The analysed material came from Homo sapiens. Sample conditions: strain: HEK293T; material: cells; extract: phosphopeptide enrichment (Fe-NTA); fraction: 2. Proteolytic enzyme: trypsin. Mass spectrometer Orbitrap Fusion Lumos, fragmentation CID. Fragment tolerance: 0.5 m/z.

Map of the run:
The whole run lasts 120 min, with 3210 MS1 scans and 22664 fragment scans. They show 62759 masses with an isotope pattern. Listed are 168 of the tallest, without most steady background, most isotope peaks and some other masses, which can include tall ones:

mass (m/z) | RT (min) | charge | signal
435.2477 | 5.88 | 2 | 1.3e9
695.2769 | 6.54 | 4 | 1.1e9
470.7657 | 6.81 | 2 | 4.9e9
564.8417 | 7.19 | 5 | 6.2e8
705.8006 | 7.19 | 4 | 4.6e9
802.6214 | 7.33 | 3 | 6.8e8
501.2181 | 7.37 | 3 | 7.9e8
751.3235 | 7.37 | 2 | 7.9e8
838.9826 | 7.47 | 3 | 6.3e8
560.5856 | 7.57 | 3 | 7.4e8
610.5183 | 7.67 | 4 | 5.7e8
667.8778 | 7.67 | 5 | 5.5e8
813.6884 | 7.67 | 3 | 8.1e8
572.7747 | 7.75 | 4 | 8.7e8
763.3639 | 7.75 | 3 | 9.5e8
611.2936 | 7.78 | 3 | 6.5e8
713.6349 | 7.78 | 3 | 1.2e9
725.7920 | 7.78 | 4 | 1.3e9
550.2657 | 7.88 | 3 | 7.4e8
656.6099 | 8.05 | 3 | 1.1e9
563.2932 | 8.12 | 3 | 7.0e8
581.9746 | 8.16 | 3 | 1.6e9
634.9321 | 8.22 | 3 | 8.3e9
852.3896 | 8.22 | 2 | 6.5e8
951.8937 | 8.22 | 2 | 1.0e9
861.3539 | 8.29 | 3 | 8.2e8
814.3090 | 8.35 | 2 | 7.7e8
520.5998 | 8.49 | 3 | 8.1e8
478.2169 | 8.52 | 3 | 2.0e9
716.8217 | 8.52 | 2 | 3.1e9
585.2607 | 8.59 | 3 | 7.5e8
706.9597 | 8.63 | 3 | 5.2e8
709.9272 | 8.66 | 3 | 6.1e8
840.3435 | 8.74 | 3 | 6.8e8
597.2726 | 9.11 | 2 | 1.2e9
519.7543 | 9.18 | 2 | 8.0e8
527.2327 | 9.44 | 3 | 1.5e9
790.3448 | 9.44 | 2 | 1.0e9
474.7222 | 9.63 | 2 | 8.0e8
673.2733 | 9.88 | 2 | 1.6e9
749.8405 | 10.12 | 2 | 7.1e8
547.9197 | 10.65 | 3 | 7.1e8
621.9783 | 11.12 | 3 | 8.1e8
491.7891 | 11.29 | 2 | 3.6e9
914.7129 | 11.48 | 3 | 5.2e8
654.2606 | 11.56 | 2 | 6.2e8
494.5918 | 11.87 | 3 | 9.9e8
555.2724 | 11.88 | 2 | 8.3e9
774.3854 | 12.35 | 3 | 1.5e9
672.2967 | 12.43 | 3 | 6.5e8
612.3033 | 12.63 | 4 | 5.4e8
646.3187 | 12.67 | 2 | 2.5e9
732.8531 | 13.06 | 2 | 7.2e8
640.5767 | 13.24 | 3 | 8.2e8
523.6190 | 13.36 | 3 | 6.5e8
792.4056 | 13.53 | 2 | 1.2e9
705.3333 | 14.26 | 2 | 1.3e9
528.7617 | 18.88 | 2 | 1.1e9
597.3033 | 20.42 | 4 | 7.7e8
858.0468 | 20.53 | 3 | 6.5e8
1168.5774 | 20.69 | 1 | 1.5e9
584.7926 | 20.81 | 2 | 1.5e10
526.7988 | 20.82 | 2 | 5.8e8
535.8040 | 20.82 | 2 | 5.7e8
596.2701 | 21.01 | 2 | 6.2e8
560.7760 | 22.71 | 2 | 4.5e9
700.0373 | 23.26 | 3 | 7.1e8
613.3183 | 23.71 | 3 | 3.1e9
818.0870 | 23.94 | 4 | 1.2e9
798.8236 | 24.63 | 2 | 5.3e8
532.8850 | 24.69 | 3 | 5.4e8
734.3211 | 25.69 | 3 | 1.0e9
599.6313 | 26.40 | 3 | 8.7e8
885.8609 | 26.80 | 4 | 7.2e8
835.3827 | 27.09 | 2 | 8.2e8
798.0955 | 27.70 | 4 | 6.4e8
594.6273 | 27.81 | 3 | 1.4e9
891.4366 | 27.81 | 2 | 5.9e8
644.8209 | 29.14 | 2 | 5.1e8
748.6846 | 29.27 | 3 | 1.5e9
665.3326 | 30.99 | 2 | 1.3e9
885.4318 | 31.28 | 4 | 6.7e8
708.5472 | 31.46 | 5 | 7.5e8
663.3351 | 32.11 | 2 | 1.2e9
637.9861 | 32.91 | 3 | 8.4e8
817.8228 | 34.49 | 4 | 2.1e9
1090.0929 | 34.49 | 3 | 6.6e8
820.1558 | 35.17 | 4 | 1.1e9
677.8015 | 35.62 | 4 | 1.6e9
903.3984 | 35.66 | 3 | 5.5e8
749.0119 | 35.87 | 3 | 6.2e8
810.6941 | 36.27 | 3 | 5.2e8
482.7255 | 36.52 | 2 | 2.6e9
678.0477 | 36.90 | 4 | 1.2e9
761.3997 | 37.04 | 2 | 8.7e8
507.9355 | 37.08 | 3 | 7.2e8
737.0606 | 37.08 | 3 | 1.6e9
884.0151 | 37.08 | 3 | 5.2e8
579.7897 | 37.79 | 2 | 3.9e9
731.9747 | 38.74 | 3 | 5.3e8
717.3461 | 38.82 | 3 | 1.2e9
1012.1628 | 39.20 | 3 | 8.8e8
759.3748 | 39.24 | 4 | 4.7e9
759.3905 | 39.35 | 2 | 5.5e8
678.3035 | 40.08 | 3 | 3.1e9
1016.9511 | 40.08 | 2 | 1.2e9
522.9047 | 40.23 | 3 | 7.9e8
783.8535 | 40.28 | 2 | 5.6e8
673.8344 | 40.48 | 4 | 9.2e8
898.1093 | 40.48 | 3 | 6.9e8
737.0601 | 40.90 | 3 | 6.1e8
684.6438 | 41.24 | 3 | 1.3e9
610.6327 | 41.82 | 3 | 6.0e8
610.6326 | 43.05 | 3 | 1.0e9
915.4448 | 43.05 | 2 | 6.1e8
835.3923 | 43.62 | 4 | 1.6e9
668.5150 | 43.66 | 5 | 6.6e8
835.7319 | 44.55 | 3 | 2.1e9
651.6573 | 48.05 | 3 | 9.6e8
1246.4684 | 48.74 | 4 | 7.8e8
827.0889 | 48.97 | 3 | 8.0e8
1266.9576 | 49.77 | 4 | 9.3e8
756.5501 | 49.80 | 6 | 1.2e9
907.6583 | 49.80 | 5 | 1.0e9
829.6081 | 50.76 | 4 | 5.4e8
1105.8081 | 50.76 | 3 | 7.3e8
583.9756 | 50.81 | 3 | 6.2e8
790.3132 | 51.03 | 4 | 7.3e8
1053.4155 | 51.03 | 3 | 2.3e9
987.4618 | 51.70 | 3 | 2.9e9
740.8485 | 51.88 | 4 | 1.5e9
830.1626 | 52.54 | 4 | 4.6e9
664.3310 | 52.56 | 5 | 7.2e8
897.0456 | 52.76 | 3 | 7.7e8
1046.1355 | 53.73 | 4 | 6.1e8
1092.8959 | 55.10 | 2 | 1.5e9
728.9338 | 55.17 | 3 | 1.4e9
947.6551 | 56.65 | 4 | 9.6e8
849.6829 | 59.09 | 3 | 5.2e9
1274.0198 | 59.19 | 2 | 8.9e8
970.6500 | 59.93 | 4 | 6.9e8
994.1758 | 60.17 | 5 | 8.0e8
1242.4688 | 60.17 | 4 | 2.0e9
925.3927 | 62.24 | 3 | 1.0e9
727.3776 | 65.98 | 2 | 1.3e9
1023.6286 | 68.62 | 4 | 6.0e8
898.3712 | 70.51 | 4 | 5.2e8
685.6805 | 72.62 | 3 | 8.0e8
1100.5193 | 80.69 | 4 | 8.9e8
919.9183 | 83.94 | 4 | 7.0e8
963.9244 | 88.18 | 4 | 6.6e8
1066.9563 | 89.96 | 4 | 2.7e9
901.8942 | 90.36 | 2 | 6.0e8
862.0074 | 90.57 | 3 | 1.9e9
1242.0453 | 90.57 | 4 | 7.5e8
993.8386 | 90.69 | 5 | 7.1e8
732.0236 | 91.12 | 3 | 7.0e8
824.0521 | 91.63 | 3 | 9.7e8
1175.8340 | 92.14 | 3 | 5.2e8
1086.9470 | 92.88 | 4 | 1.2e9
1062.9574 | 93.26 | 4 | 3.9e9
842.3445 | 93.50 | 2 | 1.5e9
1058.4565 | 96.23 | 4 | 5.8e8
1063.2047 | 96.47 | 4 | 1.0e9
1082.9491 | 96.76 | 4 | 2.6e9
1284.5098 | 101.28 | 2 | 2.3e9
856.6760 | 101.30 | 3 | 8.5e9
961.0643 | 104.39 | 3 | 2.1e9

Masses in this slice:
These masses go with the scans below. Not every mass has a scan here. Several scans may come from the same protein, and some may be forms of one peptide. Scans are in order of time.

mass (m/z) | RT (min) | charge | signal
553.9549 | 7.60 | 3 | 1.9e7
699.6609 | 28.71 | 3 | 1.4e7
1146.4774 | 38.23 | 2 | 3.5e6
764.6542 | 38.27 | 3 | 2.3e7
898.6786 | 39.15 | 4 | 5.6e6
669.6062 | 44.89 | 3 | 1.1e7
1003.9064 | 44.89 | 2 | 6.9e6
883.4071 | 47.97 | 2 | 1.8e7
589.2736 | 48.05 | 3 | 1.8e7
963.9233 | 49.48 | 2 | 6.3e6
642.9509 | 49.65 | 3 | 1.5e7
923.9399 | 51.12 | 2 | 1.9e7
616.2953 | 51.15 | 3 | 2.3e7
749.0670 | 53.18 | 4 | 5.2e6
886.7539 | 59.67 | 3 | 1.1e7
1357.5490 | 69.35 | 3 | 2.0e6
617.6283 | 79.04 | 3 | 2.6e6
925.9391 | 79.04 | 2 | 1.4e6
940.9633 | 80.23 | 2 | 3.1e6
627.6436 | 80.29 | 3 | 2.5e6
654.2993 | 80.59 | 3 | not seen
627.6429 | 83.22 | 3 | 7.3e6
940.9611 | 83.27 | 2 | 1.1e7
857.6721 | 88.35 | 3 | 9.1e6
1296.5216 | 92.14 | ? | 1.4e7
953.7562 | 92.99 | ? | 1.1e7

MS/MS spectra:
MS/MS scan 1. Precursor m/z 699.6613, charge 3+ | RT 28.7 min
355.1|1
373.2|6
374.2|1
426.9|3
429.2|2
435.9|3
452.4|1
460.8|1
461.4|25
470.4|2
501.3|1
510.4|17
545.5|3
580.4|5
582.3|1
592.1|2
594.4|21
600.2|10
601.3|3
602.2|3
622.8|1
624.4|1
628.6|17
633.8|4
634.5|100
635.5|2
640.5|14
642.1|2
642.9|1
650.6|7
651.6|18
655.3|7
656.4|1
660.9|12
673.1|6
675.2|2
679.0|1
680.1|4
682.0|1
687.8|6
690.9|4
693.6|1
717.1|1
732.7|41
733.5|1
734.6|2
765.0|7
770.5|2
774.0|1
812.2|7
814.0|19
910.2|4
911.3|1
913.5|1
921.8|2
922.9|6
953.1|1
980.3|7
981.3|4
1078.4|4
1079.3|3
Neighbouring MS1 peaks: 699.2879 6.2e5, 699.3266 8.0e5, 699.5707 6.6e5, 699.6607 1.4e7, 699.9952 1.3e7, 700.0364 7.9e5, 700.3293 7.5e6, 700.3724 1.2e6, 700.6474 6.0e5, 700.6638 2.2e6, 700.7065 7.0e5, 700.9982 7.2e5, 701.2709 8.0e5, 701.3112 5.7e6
Call: [TMT6plex]-AGAPLGRS[Phospho]PAPDSAS[Phospho]PTR (75%); alternatively [TMT6plex]-AGAPLGRS[Phospho]PAPDS[Phospho]ASPTR (25%)
Protein: T-box transcription factor TBX2 (TBX2, Q13207)
Peak assignments for the first candidate:
y(3)	373.2
y(3) M+1	374.2
b(7)++	426.9
b(8)-H3PO4++	461.4
b(8)++	510.4
b(10)-H3PO4++	545.5
b(10)++	594.4
y(6)-H3PO4	600.2
y(6)-H3PO4 M+1	601.3
b(12)-H3PO4++	651.6
y(8)-H3PO4	812.2
b(15)-H3PO4++	814.0
y(8)	910.2
y(8) M+1	911.3
y(10)-H3PO4	980.3
y(10)	1078.4
y(10) M+1	1079.3

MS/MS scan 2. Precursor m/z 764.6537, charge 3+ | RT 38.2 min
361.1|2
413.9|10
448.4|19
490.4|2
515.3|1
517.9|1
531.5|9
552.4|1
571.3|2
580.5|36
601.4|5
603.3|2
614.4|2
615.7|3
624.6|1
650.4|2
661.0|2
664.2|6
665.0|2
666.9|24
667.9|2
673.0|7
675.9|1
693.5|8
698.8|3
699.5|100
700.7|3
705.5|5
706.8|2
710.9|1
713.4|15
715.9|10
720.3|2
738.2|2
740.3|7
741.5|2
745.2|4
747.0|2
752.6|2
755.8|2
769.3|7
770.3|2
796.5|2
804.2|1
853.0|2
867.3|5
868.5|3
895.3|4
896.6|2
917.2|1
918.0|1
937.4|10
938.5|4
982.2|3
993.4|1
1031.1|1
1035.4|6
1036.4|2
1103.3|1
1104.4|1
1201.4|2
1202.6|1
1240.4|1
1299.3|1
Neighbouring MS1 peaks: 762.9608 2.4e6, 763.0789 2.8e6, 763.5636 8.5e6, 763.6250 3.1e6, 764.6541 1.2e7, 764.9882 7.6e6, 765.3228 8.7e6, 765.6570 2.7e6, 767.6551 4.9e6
Call: [TMT6plex]-ERVPDS[Phospho]PS[Phospho]PAPS[Phospho]LEEGR (95%)
Protein: Dachshund homolog 1 (DACH1, Q9UI36)
Peak assignments:
b(5)++	413.9
b(6)-H3PO4++	448.4
b(8)-H3PO4++	580.5
y(11)-H3PO4++	601.4
b(3)	614.4
y(11)++	650.4
b(10)-H3PO4++	664.2
b(4)-H2O	693.5
b(10)++	713.4
y(7)-H3PO4	769.3
b(13)-H3PO4++	853.0
y(7)	867.3
y(7) M+1	868.5
b(6)-H3PO4	895.3
y(9)-H3PO4	937.4
b(15)-H3PO4++	982.2
y(9)	1035.4
y(9) M+1	1036.4
y(11)-H3PO4	1201.4

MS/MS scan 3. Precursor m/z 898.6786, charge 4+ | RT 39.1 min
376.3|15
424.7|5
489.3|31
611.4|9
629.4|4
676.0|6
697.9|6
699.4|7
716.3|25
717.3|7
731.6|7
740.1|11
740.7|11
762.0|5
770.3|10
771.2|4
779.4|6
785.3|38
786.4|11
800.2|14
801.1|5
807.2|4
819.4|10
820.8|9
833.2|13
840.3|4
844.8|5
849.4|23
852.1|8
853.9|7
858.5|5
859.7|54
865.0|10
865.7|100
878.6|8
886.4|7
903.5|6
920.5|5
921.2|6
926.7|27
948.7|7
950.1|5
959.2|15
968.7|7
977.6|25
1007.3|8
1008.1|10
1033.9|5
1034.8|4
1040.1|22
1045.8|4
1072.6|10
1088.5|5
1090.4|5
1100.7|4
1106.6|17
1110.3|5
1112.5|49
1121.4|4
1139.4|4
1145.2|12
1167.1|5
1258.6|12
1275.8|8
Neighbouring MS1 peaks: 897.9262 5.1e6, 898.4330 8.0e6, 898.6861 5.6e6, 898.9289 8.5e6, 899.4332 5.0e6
Call: [TMT6plex]-NGSLDS[Phospho]PGK[TMT6plex]QDTEEDEEEDEK[TMT6plex]DK[TMT6plex] picked at isotope +1 (95%)
Protein: Nuclear migration protein nudC (NUDC, Q9Y266)
Peak assignments:
y(1)	376.3
y(4)++	489.3
y(6)++	611.4
y(7)++	676.0
b(9)++	697.9
b(5)-NH3	699.4
b(5)	716.3
b(5) M+1	717.3
b(10)++	762.0
b(11)-H3PO4++	770.3
b(6)-H3PO4	785.3
b(6)-H3PO4 M+1	786.4
b(11)++	819.4
b(12)-H3PO4++	820.8
b(14)-H3PO4++	950.1
y(18)+++	959.2
y(4) or y(12)++	977.6
b(22)-H3PO4+++	1040.1
b(16)-H2O++ or b(16)-NH3++	1112.5
b(19)-H3PO4++	1258.6

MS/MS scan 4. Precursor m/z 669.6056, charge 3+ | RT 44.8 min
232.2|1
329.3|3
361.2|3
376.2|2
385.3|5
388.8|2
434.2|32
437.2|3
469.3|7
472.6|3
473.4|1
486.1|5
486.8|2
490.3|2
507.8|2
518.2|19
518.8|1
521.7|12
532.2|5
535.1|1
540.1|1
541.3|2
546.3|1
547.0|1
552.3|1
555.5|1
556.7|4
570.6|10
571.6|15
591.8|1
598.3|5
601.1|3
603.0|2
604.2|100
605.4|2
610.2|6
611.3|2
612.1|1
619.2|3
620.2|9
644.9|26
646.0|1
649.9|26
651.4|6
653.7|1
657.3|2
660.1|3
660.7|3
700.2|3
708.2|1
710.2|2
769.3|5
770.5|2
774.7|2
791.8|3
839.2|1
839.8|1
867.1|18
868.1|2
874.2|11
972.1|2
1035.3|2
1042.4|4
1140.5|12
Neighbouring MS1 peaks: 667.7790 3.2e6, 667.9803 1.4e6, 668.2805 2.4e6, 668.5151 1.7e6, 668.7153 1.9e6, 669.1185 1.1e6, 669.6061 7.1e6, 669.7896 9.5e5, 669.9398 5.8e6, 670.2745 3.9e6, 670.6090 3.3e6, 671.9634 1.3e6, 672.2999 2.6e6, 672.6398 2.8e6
Call: [TMT6plex]-VPDS[Phospho]PS[Phospho]PAPS[Phospho]LEEGR (98%)
Protein: Dachshund homolog 1 (DACH1, Q9UI36)
Peak assignments:
b(1)	329.3
y(3)	361.2
y(7)-H3PO4++	385.3
y(7)++	434.2
y(9)-H3PO4++	469.3
b(7)-H3PO4++	486.1
y(4)	490.3
y(9)++	518.2
b(8)-H3PO4++	521.7
b(9)-H3PO4++ or b(8)++	570.6
b(9)++	619.2
y(7)-H3PO4	769.3
y(7)	867.1
y(7) M+1	868.1
b(6)-H3PO4	874.2
b(8)-H3PO4	1042.4
b(8)	1140.5

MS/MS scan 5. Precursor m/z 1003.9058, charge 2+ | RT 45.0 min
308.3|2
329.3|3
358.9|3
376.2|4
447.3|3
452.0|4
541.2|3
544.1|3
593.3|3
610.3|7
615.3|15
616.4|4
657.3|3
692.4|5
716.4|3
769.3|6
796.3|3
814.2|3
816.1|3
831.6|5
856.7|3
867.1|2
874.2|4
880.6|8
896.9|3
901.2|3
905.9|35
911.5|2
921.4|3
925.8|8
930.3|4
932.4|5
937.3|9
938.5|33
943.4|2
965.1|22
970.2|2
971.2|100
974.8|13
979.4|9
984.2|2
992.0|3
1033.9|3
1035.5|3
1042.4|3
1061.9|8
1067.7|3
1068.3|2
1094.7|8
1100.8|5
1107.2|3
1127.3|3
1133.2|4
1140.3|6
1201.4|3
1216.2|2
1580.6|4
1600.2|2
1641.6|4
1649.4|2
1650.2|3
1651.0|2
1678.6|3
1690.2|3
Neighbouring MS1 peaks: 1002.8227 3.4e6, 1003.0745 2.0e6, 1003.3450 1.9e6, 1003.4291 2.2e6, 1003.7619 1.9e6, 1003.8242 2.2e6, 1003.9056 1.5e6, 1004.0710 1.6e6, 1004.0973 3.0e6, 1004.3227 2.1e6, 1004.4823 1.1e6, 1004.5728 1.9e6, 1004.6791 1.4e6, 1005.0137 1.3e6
Call: [TMT6plex]-VPDS[Phospho]PS[Phospho]PAPS[Phospho]LEEGR (85%)
Protein: Dachshund homolog 1 (DACH1, Q9UI36)
Peak assignments:
b(1)	329.3
b(3)	541.2
b(4)-H3PO4	610.3
y(7)-H3PO4	769.3
b(6)-H3PO4	874.2
y(8)-NH3	921.4
y(9)-H3PO4	937.3
y(8)	938.5
b(7)-H3PO4	971.2
y(9)	1035.5
b(8)-H3PO4	1042.4
b(8)	1140.3
y(11)-H3PO4	1201.4
y(14)-H3PO4	1580.6
y(14)	1678.6

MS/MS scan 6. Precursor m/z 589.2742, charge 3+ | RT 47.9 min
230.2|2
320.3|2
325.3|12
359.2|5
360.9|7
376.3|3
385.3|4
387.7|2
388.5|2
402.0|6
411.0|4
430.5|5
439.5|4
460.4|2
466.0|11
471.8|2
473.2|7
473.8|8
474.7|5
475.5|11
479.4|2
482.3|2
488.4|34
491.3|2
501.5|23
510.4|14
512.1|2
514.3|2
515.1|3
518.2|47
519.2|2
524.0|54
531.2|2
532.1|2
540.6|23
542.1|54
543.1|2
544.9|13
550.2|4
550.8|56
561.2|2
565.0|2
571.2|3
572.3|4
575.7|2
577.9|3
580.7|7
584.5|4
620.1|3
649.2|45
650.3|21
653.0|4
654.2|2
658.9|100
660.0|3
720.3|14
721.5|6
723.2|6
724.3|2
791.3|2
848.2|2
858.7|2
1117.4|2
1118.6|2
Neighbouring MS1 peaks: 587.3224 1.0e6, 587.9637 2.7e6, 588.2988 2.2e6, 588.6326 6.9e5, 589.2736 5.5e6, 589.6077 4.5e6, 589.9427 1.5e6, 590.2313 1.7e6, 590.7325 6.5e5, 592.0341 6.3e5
Call: [TMT6plex]-EPPTS[Phospho]PGAAPS[Phospho]PLR (85%)
Protein: T-box transcription factor TBX2 (TBX2, Q13207)
Peak assignments:
y(5)++	325.3
b(1)	359.2
y(3)	385.3
y(9)++	473.2
b(7)++	488.4
b(9)-H3PO4++	510.4
b(8)++	524.0
y(5)	649.2
y(5) M+1	650.3
y(6)	720.3
y(6) M+1	721.5
b(5)-H3PO4	723.2
b(5)-H3PO4 M+1	724.3
y(7)	791.3
y(8)	848.2
b(9)	1117.4

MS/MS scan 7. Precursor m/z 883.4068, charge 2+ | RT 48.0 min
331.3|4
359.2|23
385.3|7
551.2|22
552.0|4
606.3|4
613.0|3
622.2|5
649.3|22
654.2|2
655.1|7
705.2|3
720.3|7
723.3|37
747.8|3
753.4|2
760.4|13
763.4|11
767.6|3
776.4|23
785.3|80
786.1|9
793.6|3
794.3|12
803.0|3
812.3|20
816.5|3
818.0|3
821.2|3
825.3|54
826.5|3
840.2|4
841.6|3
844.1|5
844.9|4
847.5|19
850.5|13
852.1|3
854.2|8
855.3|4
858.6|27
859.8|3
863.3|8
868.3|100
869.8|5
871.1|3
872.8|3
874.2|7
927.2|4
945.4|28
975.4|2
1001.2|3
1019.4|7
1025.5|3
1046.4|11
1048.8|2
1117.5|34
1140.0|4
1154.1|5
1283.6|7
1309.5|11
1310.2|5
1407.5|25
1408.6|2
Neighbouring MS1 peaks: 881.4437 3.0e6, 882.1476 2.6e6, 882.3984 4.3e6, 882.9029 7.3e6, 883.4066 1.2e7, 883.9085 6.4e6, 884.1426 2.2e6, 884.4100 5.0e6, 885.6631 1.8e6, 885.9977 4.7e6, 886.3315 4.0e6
The same neutral mass as scan 6, in a different charge state and at about the same time. The peaks in common include scan 6's b(1), b(9), y(3), y(5) and y(6).
Call: [TMT6plex]-EPPTS[Phospho]PGAAPS[Phospho]PLR (98%)
Protein: T-box transcription factor TBX2 (TBX2, Q13207)
Peak assignments:
a(1)	331.3
b(1)	359.2
y(3)	385.3
y(5)-H3PO4	551.2
y(6)-H3PO4	622.2
y(5)	649.3
b(4)	654.2
y(6)	720.3
b(5)-H3PO4	723.3
b(5)	821.2
y(9)-H3PO4	847.5
y(9)	945.4
b(7)	975.4
b(9)-H3PO4	1019.4
b(8)	1046.4
b(9)	1117.5
b(11)-H3PO4	1283.6
y(13)-H3PO4	1309.5
y(13)	1407.5
y(13) M+1	1408.6

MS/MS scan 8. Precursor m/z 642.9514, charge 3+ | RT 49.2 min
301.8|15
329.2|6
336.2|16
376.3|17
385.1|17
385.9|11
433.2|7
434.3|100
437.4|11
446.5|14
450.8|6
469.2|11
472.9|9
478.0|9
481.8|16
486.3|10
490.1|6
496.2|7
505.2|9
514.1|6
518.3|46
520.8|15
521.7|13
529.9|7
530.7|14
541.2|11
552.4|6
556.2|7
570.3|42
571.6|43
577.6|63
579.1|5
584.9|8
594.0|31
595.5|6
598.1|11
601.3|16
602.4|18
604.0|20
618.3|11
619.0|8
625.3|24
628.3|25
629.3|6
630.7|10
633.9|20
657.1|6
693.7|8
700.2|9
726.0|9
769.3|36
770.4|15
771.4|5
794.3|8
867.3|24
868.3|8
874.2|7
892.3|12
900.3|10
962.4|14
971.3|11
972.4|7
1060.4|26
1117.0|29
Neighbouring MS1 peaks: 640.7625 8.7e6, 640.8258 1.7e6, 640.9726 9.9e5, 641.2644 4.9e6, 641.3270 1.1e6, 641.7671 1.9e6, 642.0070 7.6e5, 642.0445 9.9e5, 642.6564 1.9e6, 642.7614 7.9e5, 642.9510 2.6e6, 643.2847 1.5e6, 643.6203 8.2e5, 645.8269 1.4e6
Compared with scan 4, this peptide measures about 79.96 Da lighter. The peaks in common include that scan's b(1), y(4), y(7), y(7)++ and y(9)++. Moved by the same mass, divided by the ion's charge: that scan's b(8) to 1060.4, b(9)++ to 579.1.
Call: [TMT6plex]-VPDSPS[Phospho]PAPS[Phospho]LEEGR (75%); alternatively [TMT6plex]-VPDS[Phospho]PSPAPS[Phospho]LEEGR (25%)
Protein: Dachshund homolog 1 (DACH1, Q9UI36)
Peak assignments for the first candidate:
b(1)	329.2
y(7)-H3PO4++	385.1
y(7)++	434.3
b(8)-H3PO4++	481.8
b(7)-H2O++	486.3
y(4)	490.1
y(9)++	518.3
b(8)++ or b(9)-H3PO4++	530.7
b(3)	541.2
b(9)-H2O++	570.3
b(9)++	579.1
b(4)	628.3
b(4) M+1	629.3
y(12)++	693.7
y(7)-H3PO4	769.3
b(6)-H3PO4	794.3
y(7)	867.3
y(7) M+1	868.3
b(6)-H2O	874.2
b(6)	892.3
b(8)-H3PO4	962.4
b(8)	1060.4

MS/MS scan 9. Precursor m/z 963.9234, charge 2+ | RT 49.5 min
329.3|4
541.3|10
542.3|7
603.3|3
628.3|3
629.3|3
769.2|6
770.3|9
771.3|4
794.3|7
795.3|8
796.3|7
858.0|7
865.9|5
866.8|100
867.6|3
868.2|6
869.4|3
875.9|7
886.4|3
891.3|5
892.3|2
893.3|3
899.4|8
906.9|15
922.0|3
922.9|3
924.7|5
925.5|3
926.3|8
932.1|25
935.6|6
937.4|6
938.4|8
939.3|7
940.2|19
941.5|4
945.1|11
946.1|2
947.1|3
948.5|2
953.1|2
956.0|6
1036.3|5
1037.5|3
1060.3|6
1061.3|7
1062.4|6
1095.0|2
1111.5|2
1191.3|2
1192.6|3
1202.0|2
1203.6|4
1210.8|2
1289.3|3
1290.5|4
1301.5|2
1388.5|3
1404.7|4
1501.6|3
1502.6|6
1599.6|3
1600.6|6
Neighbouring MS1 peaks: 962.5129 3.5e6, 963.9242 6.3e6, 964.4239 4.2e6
Against scan 5, the neutral mass is about 79.96 Da lighter. The peaks in common include that scan's b(1), b(3) and y(8).
Call: [TMT6plex]-VPDSPS[Phospho]PAPS[Phospho]LEEGR (85%); alternatively [TMT6plex]-VPDS[Phospho]PSPAPS[Phospho]LEEGR (5%)
Protein: Dachshund homolog 1 (DACH1, Q9UI36)
Peak assignments for the first candidate:
b(1)	329.3
b(3)	541.3
y(5)	603.3
b(4)	628.3
y(6)	770.3
y(6) M+1	771.3
b(6)-H3PO4	794.3
b(7)-H3PO4	891.3
y(9)-H3PO4	937.4
y(8)	938.4
y(13)	1501.6

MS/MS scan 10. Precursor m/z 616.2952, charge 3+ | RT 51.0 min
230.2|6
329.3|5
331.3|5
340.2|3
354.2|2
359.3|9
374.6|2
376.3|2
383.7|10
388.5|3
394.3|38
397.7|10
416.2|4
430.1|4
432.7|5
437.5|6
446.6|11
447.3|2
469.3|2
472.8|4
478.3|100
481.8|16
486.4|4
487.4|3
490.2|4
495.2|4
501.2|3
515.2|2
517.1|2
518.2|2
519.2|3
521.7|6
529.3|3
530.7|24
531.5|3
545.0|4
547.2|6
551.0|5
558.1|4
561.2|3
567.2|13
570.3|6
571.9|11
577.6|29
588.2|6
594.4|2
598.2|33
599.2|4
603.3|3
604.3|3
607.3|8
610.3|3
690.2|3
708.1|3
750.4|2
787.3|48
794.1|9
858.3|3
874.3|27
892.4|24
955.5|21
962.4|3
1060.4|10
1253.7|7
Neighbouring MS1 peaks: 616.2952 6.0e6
Against scan 9, this peptide measures about 79.97 Da lighter. The peaks in common include scan 9's b(1) and y(5). Moved by the same mass: that scan's y(8) to 858.3.
Call: [TMT6plex]-VPDS[Phospho]PSPAPSLEEGR (99%)
Protein: Dachshund homolog 1 (DACH1, Q9UI36)
Peak assignments:
b(1)	329.3
y(7)++	394.3
b(6)-H3PO4++	397.7
b(7)-H3PO4++ or b(6)++	446.6
y(9)++	478.3
b(8)-H3PO4++	481.8
y(4)	490.2
b(7)++	495.2
b(8)++ or b(9)-H3PO4++	530.7
y(5)	603.3
y(7)	787.3
y(8)	858.3
b(6)-H2O	874.3
b(6)	892.4
y(9)	955.5
b(8)	1060.4

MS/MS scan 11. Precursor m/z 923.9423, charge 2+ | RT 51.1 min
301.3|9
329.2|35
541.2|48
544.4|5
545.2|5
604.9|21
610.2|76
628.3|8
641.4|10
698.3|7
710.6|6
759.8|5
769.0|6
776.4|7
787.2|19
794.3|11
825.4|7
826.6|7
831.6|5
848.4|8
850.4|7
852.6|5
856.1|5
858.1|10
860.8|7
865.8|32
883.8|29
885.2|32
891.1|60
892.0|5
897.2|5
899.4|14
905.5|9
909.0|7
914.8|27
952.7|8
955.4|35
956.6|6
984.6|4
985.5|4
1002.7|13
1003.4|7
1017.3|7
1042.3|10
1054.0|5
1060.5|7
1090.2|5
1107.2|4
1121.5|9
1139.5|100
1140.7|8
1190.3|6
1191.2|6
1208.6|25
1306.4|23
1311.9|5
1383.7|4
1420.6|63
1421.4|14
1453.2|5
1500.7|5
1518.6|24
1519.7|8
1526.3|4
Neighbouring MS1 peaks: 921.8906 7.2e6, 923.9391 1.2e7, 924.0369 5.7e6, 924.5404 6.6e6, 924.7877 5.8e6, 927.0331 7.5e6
The same neutral mass as scan 10, in a different charge state and at about the same time. The peaks in common include scan 10's b(1), b(8), y(8) and y(9).
Call: [TMT6plex]-VPDS[Phospho]PSPAPSLEEGR (90%); alternatively [TMT6plex]-VPDSPS[Phospho]PAPSLEEGR (10%)
Protein: Dachshund homolog 1 (DACH1, Q9UI36)
Peak assignments for the first candidate:
a(1)	301.3
b(1)	329.2
b(3)	541.2
y(12)-H3PO4++	604.9
b(4)-H3PO4	610.2
y(14)++	759.8
y(7) or b(5)-H2O	787.2
b(6)-H3PO4	794.3
y(8)	858.1
prec-H2O++	914.8
y(9)	955.4
y(9) M+1	956.6
y(10) or b(8)-H2O	1042.3
b(8)	1060.5
y(11)-H2O	1121.5
y(11)	1139.5
y(11) M+1	1140.7
y(12)-H3PO4	1208.6
y(12)	1306.4
y(14)-H3PO4	1420.6
y(14)-H2O	1500.7
y(14)	1518.6
y(14) M+1	1519.7

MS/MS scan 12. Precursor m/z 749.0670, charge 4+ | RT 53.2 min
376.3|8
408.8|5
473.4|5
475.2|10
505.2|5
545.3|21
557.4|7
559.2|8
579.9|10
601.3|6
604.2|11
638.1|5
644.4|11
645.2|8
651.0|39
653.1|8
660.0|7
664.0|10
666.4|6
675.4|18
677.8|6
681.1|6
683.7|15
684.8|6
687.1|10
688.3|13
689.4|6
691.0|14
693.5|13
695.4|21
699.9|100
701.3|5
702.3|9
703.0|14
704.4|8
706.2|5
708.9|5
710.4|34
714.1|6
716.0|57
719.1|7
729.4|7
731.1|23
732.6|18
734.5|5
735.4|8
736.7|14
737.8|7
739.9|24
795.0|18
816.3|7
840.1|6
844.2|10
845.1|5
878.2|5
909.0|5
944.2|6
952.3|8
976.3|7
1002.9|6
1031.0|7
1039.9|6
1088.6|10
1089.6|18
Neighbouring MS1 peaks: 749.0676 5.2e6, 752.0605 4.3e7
Call: [TMT6plex]-DTLEGAGDTSEVMDTQAGS[Phospho]VDEENGR picked at isotope +1 (80%); alternatively [TMT6plex]-DTLEGAGDTSEVMDT[Phospho]QAGSVDEENGR picked at isotope +1 (10%); alternatively [TMT6plex]-DTLEGAGDTS[Phospho]EVMDTQAGSVDEENGR picked at isotope +1 (5%)
Protein: Set1/Ash2 histone methyltransferase complex subunit ASH2 (ASH2L, Q9UBL3)
Peak assignments for the first candidate:
y(4)	475.2
b(3)	559.2
y(5)	604.2
b(4)	688.3
b(4) M+1	689.4
y(6)-NH3	702.3
b(12)++	703.0
y(6)	719.1
y(13)++	729.4
y(14)++	795.0
b(6)	816.3
y(15)++	844.2
y(16)++	909.0
y(17)++	952.3
y(18)++	1002.9
y(20)-H3PO4++	1039.9
b(9)	1089.6

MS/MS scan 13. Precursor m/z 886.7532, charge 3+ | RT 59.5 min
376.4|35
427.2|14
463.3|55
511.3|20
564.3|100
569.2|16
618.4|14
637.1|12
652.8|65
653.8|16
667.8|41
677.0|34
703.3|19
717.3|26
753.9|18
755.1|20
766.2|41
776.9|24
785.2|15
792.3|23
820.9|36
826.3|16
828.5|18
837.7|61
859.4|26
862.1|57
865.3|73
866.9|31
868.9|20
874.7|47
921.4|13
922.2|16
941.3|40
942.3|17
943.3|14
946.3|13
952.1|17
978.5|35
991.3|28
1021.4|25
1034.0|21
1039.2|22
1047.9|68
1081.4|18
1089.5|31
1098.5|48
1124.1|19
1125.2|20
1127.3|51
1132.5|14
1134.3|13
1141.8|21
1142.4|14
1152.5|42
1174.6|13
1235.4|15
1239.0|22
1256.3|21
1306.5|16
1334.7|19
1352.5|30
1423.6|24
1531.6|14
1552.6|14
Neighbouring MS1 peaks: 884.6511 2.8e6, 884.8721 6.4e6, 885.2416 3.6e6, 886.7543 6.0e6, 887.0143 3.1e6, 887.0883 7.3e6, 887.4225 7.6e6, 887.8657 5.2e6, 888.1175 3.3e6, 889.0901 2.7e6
Call: [TMT6plex]-NNEES[Phospho]PTATVAEQGEDITSK[TMT6plex] (98%)
Protein: Peptidyl-prolyl cis-trans isomerase FKBP5 (FKBP5, Q13451)
Peak assignments:
y(1)	376.4
y(2)	463.3
y(3)	564.3
b(3)-H2O	569.2
b(10)-H2O++	667.8
b(10)++	677.0
y(11)++ or b(11)-H2O++	703.3
y(12)++	753.9
b(12)++	776.9
b(5)-H3PO4	785.2
y(5)	792.3
b(14)-H3PO4++	820.9
b(5)-H2O	865.3
y(6)	921.4
y(7)	978.5
b(16)++	991.3
b(17)-H2O++	1039.2
b(17)++	1047.9
b(7)	1081.4
b(18)-H2O++ or y(8)-NH3	1089.5
b(18)++	1098.5
b(19)++	1141.8
b(8)	1152.5
y(9) or b(9)-H2O	1235.4
y(10)	1306.5
b(10)	1352.5
b(11)	1423.6
b(12)	1552.6

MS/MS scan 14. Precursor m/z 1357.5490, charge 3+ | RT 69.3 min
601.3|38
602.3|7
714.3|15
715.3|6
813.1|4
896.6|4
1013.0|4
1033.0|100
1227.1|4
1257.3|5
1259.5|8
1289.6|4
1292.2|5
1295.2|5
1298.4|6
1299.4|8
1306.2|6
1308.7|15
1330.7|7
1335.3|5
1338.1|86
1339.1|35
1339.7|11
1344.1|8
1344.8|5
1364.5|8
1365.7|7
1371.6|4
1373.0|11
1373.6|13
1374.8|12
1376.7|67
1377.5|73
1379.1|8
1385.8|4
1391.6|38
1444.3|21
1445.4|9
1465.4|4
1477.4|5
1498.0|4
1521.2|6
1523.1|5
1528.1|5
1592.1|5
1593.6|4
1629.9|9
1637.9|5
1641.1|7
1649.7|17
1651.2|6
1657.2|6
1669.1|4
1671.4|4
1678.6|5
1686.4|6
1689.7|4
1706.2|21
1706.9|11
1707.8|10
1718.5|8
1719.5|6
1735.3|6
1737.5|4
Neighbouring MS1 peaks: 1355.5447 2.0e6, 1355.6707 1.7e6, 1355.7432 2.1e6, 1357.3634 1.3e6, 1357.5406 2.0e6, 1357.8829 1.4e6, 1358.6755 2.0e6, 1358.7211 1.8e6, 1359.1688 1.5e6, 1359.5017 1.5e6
Call: unidentified

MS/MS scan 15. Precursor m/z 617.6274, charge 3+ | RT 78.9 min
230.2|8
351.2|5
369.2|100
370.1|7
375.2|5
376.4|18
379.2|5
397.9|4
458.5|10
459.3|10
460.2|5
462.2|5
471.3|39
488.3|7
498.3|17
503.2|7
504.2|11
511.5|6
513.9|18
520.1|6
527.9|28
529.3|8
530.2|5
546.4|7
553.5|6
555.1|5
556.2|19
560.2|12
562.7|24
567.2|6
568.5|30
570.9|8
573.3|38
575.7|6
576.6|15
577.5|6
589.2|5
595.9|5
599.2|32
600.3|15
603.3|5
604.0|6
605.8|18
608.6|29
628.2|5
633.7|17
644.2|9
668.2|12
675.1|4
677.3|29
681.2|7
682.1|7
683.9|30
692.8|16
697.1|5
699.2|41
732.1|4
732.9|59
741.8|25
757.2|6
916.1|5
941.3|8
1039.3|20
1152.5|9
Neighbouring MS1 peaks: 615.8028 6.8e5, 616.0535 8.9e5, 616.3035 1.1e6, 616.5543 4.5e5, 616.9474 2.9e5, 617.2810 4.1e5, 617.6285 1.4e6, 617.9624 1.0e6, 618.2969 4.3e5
Call: [TMT6plex]-DALDLS[Phospho]DINSEPPR (99%)
Protein: Membrane-associated tyrosine- and threonine-specific cdc2-inhibitory kinase (PKMYT1, Q99640)
Peak assignments:
y(3)-H2O	351.2
y(3)	369.2
y(3) M+1	370.1
b(7)-H3PO4++	471.3
y(4)	498.3
b(7)++	520.1
b(8)-H3PO4++	527.9
b(3)	529.3
y(10)-H3PO4++	555.1
y(5)-H2O	567.2
b(8)++	576.6
b(10)-H3PO4++	628.2
b(9)++	633.7
b(4)	644.2
b(10)-H2O++	668.2
b(10)++	677.3
y(6)-H2O	681.2
b(11)-H3PO4++	692.8
y(6)	699.2
b(11)-H2O++	732.9
b(11)++ or b(12)-H3PO4++	741.8
b(5)	757.2
b(7)-H3PO4	941.3
b(7)	1039.3
b(8)	1152.5

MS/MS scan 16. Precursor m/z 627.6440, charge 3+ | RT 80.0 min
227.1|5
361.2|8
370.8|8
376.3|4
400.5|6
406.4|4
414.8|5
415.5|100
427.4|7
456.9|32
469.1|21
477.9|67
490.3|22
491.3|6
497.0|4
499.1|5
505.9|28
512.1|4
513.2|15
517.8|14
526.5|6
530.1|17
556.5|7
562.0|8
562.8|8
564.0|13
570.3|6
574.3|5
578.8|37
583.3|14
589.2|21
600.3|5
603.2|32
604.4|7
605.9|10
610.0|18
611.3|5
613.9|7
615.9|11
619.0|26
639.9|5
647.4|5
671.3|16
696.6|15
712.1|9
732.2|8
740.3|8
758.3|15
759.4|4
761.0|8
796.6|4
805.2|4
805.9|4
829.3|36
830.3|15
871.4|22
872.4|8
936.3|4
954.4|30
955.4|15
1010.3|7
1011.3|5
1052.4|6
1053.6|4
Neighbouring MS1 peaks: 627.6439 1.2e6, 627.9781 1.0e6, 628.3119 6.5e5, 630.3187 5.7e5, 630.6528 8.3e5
Call: [TMT6plex]-VLNDSLT[Phospho]PEIEADR (95%)
Protein: Dachshund homolog 1 (DACH1, Q9UI36)
Peak assignments:
y(3)	361.2
y(7)++	415.5
y(8)-H3PO4++	456.9
b(7)-H3PO4++	477.9
y(4)	490.3
y(4) M+1	491.3
y(8)++	505.9
y(9)-H3PO4++	513.2
b(7)-H2O++	517.8
y(9)++	562.0
y(5)	603.2
y(5) M+1	604.4
y(10)++	605.9
b(9)++	639.9
b(10)-H3PO4++	647.4
b(4)	671.3
b(10)++	696.6
b(11)-H3PO4++	712.1
y(6)	732.2
b(5)-H2O	740.3
b(5)	758.3
b(5) M+1	759.4
y(7)	829.3
y(7) M+1	830.3
b(6)	871.4
b(6) M+1	872.4
b(7)-H3PO4	954.4
b(7)-H3PO4 M+1	955.4
y(8)	1010.3
y(8) M+1	1011.3
b(7)	1052.4
b(7) M+1	1053.6

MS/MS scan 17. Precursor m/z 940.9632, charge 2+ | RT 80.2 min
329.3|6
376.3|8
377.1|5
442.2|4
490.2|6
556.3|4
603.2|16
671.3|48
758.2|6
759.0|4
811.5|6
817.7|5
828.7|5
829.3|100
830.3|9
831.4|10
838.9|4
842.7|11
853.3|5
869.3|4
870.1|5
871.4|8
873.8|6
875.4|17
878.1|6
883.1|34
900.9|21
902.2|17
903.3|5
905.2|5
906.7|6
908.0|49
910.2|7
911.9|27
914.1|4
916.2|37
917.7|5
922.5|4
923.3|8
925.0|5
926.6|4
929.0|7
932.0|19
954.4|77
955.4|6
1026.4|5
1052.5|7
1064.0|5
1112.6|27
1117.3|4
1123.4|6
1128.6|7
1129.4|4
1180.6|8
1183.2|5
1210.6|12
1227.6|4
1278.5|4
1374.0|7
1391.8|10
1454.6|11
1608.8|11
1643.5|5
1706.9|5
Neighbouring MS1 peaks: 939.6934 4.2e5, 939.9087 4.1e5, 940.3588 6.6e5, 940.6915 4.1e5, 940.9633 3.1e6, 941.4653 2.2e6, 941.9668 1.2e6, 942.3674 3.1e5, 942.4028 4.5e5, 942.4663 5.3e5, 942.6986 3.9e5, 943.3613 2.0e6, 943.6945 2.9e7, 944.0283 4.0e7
Same neutral mass as scan 16, at another charge and at about the same time. Shared peaks include that scan's b(4), b(5), b(6), b(7), y(4), y(5) and y(7).
Call: [TMT6plex]-VLNDSLT[Phospho]PEIEADR (99%)
Protein: Dachshund homolog 1 (DACH1, Q9UI36)
Peak assignments:
b(1)	329.3
b(2)	442.2
y(4)	490.2
b(3)	556.3
y(5)	603.2
b(4)	671.3
b(5)	758.2
y(7)	829.3
y(7) M+1	830.3
b(6)-H2O	853.3
b(6)	871.4
prec-H2O++	932.0
b(7)-H3PO4	954.4
b(7)-H3PO4 M+1	955.4
b(7)	1052.5
y(10)-H3PO4	1112.6
y(9)	1123.4
b(9)-H3PO4	1180.6
y(10)	1210.6
y(11)-H3PO4	1227.6
b(9)	1278.5
b(10)	1391.8
y(13)-H3PO4	1454.6
b(13)-H3PO4	1608.8
b(13)	1706.9

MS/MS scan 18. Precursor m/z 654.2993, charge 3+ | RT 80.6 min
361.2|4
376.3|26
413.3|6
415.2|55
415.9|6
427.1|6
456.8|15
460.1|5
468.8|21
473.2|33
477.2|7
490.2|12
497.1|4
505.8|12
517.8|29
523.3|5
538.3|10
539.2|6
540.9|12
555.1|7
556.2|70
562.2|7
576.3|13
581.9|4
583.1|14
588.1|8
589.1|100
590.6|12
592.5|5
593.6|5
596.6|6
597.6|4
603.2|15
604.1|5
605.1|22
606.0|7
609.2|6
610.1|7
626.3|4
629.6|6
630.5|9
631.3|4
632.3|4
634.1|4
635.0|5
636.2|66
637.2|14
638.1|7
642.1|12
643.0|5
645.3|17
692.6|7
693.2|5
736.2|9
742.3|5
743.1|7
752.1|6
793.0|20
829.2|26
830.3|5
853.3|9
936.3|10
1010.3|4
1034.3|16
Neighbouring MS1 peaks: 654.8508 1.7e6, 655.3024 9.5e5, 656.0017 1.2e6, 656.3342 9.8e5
Compared with scan 17, this peptide measures about 79.96 Da heavier. Shared peaks include scan 17's b(3), y(4), y(5) and y(7).
Call: [TMT6plex]-VLNDS[Phospho]LT[Phospho]PEIEADR (99%)
Protein: Dachshund homolog 1 (DACH1, Q9UI36)
Peak assignments:
y(3)	361.2
y(7)++	415.2
y(8)-H3PO4++	456.8
y(4)	490.2
y(8)++	505.8
b(7)-H3PO4++	517.8
b(3)-H2O	538.3
b(3)	556.2
y(9)++	562.2
y(10)-H3PO4++	596.6
y(5)	603.2
y(5) M+1	604.1
b(10)++	736.2
y(7)	829.2
y(7) M+1	830.3
b(6)-H3PO4	853.3
y(8)	1010.3
b(7)-H3PO4	1034.3

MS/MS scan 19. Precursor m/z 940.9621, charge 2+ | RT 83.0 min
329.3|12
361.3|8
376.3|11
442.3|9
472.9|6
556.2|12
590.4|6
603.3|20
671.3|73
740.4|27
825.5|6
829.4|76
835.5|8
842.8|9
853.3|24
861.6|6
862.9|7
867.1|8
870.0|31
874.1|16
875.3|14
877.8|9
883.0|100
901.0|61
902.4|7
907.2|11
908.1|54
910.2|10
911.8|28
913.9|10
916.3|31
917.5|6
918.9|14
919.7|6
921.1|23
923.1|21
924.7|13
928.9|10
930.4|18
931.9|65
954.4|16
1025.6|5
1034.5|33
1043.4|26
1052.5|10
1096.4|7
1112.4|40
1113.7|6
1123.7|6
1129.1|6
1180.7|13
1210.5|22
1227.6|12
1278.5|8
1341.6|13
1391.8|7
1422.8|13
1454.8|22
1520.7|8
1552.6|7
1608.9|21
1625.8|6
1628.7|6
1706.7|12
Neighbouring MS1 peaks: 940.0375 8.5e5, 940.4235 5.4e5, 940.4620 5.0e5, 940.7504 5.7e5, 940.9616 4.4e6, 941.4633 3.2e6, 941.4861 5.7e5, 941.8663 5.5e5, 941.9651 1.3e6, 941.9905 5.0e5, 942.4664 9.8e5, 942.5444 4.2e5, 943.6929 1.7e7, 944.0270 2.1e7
Same neutral mass as scan 16, at another charge, but 3 min later. A modification may sit on another residue here, which would move the fragments between the two sites. Shared peaks include scan 16's b(4), b(7), y(3), y(5) and y(7).
Call: [TMT6plex]-VLNDS[Phospho]LTPEIEADR (98%)
Protein: Dachshund homolog 1 (DACH1, Q9UI36)
Peak assignments:
b(1)	329.3
y(3)	361.3
b(2)	442.3
b(3)	556.2
y(5)	603.3
b(4)	671.3
b(5)-H3PO4	740.4
y(7)	829.4
b(6)-H3PO4	853.3
y(8)	930.4
prec-H2O++	931.9
b(7)-H3PO4	954.4
y(9)-H2O	1025.6
b(7)-H2O	1034.5
y(9)	1043.4
b(7)	1052.5
y(10)-H3PO4	1112.4
b(9)-H3PO4	1180.7
y(10)	1210.5
y(11)-H3PO4	1227.6
b(9)	1278.5
y(12)-H3PO4	1341.6
b(10)	1391.8
b(11)-H3PO4	1422.8
y(13)-H3PO4	1454.8
b(11)	1520.7
y(13)	1552.6
b(13)-H3PO4	1608.9
b(13)	1706.7

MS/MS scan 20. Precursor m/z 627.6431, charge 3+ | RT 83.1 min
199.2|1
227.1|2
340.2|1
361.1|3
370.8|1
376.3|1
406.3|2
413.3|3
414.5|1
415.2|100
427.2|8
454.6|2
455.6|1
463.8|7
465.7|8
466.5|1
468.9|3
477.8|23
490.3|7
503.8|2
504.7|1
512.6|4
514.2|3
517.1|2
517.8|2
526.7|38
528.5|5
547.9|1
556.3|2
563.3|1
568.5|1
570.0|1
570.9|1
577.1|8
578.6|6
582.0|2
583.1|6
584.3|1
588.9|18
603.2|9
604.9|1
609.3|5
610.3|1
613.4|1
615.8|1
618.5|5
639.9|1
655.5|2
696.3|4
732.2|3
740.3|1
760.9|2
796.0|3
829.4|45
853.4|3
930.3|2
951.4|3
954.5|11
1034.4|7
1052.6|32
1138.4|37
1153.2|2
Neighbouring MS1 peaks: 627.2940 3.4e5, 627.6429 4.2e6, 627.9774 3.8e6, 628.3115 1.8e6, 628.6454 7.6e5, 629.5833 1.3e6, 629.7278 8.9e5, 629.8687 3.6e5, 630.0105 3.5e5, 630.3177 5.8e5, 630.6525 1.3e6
The same neutral mass as scan 19, in a different charge state and at about the same time. Recurring here: scan 19's b(7), y(3), y(5), y(7) and y(8).
Call: [TMT6plex]-VLNDS[Phospho]LTPEIEADR (99%)
Protein: Dachshund homolog 1 (DACH1, Q9UI36)
Peak assignments:
y(3)	361.1
y(7)++	415.2
y(8)++	465.7
b(7)-H3PO4++	477.8
y(4)	490.3
b(7)-H2O++	517.8
b(7)++	526.7
y(5)	603.2
b(10)++	696.3
y(6)	732.2
b(11)++	760.9
y(7)	829.4
b(6)-H3PO4	853.4
y(8)	930.3
b(6)	951.4
b(7)-H3PO4	954.5
b(7)-H2O	1034.4
b(7)	1052.6

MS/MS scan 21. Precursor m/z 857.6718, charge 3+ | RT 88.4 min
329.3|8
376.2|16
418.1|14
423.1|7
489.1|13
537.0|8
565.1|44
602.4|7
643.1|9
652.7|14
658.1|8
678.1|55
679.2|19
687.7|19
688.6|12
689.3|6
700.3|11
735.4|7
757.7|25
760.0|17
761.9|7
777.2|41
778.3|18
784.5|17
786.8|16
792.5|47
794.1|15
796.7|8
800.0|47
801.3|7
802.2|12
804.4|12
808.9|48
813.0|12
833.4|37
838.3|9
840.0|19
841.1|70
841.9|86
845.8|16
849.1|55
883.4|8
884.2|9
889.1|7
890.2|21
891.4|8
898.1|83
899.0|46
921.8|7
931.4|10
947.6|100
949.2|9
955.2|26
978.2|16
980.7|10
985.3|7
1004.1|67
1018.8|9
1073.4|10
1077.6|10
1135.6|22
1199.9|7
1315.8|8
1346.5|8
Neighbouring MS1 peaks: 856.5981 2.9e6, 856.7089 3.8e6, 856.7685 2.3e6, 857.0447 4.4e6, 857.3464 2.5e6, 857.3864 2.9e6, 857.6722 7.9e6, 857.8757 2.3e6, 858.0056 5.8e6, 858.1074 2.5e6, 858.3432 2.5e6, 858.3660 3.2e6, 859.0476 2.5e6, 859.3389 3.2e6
Call: [Acetyl]-MEDFIVIS[Phospho]DDS[Phospho]GSESSGGARPGR (40%); alternatively [Acetyl]-MEDFIVIS[Phospho]DDSGSESS[Phospho]GGARPGR (25%); alternatively [Acetyl]-MEDFIVIS[Phospho]DDSGS[Phospho]ESSGGARPGR (25%)
Protein: Isoform 3 of SUMO-interacting motif-containing protein 1 (SIMC1, Q8NDZ2-3) (or a close relative)
Peak assignments for the first candidate:
b(3)	418.1
a(4)	537.0
b(4)	565.1
y(13)++	643.1
b(5)	678.1
b(5) M+1	679.2
y(14)++	700.3
y(15)++	757.7
b(6)	777.2
b(6) M+1	778.3
y(16)-H3PO4++	792.5
y(22)+++ or b(13)++	800.0
y(16)++	841.1
b(7)	890.2
y(17)++	898.1
y(18)++	947.6
y(19)++	1004.1
y(20)++	1077.6
y(22)++	1199.9

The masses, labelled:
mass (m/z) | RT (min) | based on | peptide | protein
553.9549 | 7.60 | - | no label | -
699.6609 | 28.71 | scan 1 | [TMT6plex]-AGAPLGRS[Phospho]PAPDSAS[Phospho]PTR (site uncertain) | TBX2
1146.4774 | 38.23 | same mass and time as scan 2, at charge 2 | [TMT6plex]-ERVPDS[Phospho]PS[Phospho]PAPS[Phospho]LEEGR | DACH1
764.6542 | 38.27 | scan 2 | [TMT6plex]-ERVPDS[Phospho]PS[Phospho]PAPS[Phospho]LEEGR | DACH1
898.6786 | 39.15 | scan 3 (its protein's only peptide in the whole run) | [TMT6plex]-NGSLDS[Phospho]PGK[TMT6plex]QDTEEDEEEDEK[TMT6plex]DK[TMT6plex] picked at isotope +1 | NUDC (rests on one peptide)
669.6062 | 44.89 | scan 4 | [TMT6plex]-VPDS[Phospho]PS[Phospho]PAPS[Phospho]LEEGR | DACH1
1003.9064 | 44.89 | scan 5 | [TMT6plex]-VPDS[Phospho]PS[Phospho]PAPS[Phospho]LEEGR | DACH1
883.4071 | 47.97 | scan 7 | [TMT6plex]-EPPTS[Phospho]PGAAPS[Phospho]PLR | TBX2
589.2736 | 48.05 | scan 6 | [TMT6plex]-EPPTS[Phospho]PGAAPS[Phospho]PLR | TBX2
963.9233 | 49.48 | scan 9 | [TMT6plex]-VPDSPS[Phospho]PAPS[Phospho]LEEGR (site uncertain) | DACH1
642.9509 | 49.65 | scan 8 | [TMT6plex]-VPDSPS[Phospho]PAPS[Phospho]LEEGR (site uncertain) | DACH1
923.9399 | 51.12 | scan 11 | [TMT6plex]-VPDS[Phospho]PSPAPSLEEGR (site uncertain) | DACH1
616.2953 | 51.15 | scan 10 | [TMT6plex]-VPDS[Phospho]PSPAPSLEEGR | DACH1
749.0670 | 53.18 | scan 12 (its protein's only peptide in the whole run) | [TMT6plex]-DTLEGAGDTSEVMDTQAGS[Phospho]VDEENGR picked at isotope +1 (site uncertain) | ASH2L (rests on one peptide)
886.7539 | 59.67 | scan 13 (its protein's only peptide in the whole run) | [TMT6plex]-NNEES[Phospho]PTATVAEQGEDITSK[TMT6plex] | FKBP5 (rests on one peptide)
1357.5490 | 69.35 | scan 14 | no label | -
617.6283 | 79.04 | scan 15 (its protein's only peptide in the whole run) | [TMT6plex]-DALDLS[Phospho]DINSEPPR | PKMYT1 (rests on one peptide)
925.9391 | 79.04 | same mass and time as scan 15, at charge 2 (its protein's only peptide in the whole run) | [TMT6plex]-DALDLS[Phospho]DINSEPPR | PKMYT1 (rests on one peptide)
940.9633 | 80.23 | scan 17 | [TMT6plex]-VLNDSLT[Phospho]PEIEADR | DACH1
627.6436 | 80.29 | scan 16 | [TMT6plex]-VLNDSLT[Phospho]PEIEADR | DACH1
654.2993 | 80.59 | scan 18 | [TMT6plex]-VLNDS[Phospho]LT[Phospho]PEIEADR | DACH1
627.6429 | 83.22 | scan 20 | [TMT6plex]-VLNDS[Phospho]LTPEIEADR | DACH1
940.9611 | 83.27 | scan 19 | [TMT6plex]-VLNDS[Phospho]LTPEIEADR | DACH1
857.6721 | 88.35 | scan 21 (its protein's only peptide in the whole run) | [Acetyl]-MEDFIVIS[Phospho]DDS[Phospho]GSESSGGARPGR (site uncertain) | SIMC1 (or a close relative) (rests on one peptide)
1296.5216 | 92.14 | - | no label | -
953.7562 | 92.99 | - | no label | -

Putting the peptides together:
- Scans 1, 6 and 7: 2 peptides of T-box transcription factor TBX2 (TBX2, Q13207). These scans cover residues 332-345 and 372-389 of its 712 residues.
- Scans 2, 4, 5, 8, 9, 10, 11, 16, 17, 18, 19 and 20: 3 peptides of Dachshund homolog 1 (DACH1, Q9UI36). These scans cover residues 486-502 and 721-734 of its 758 residues.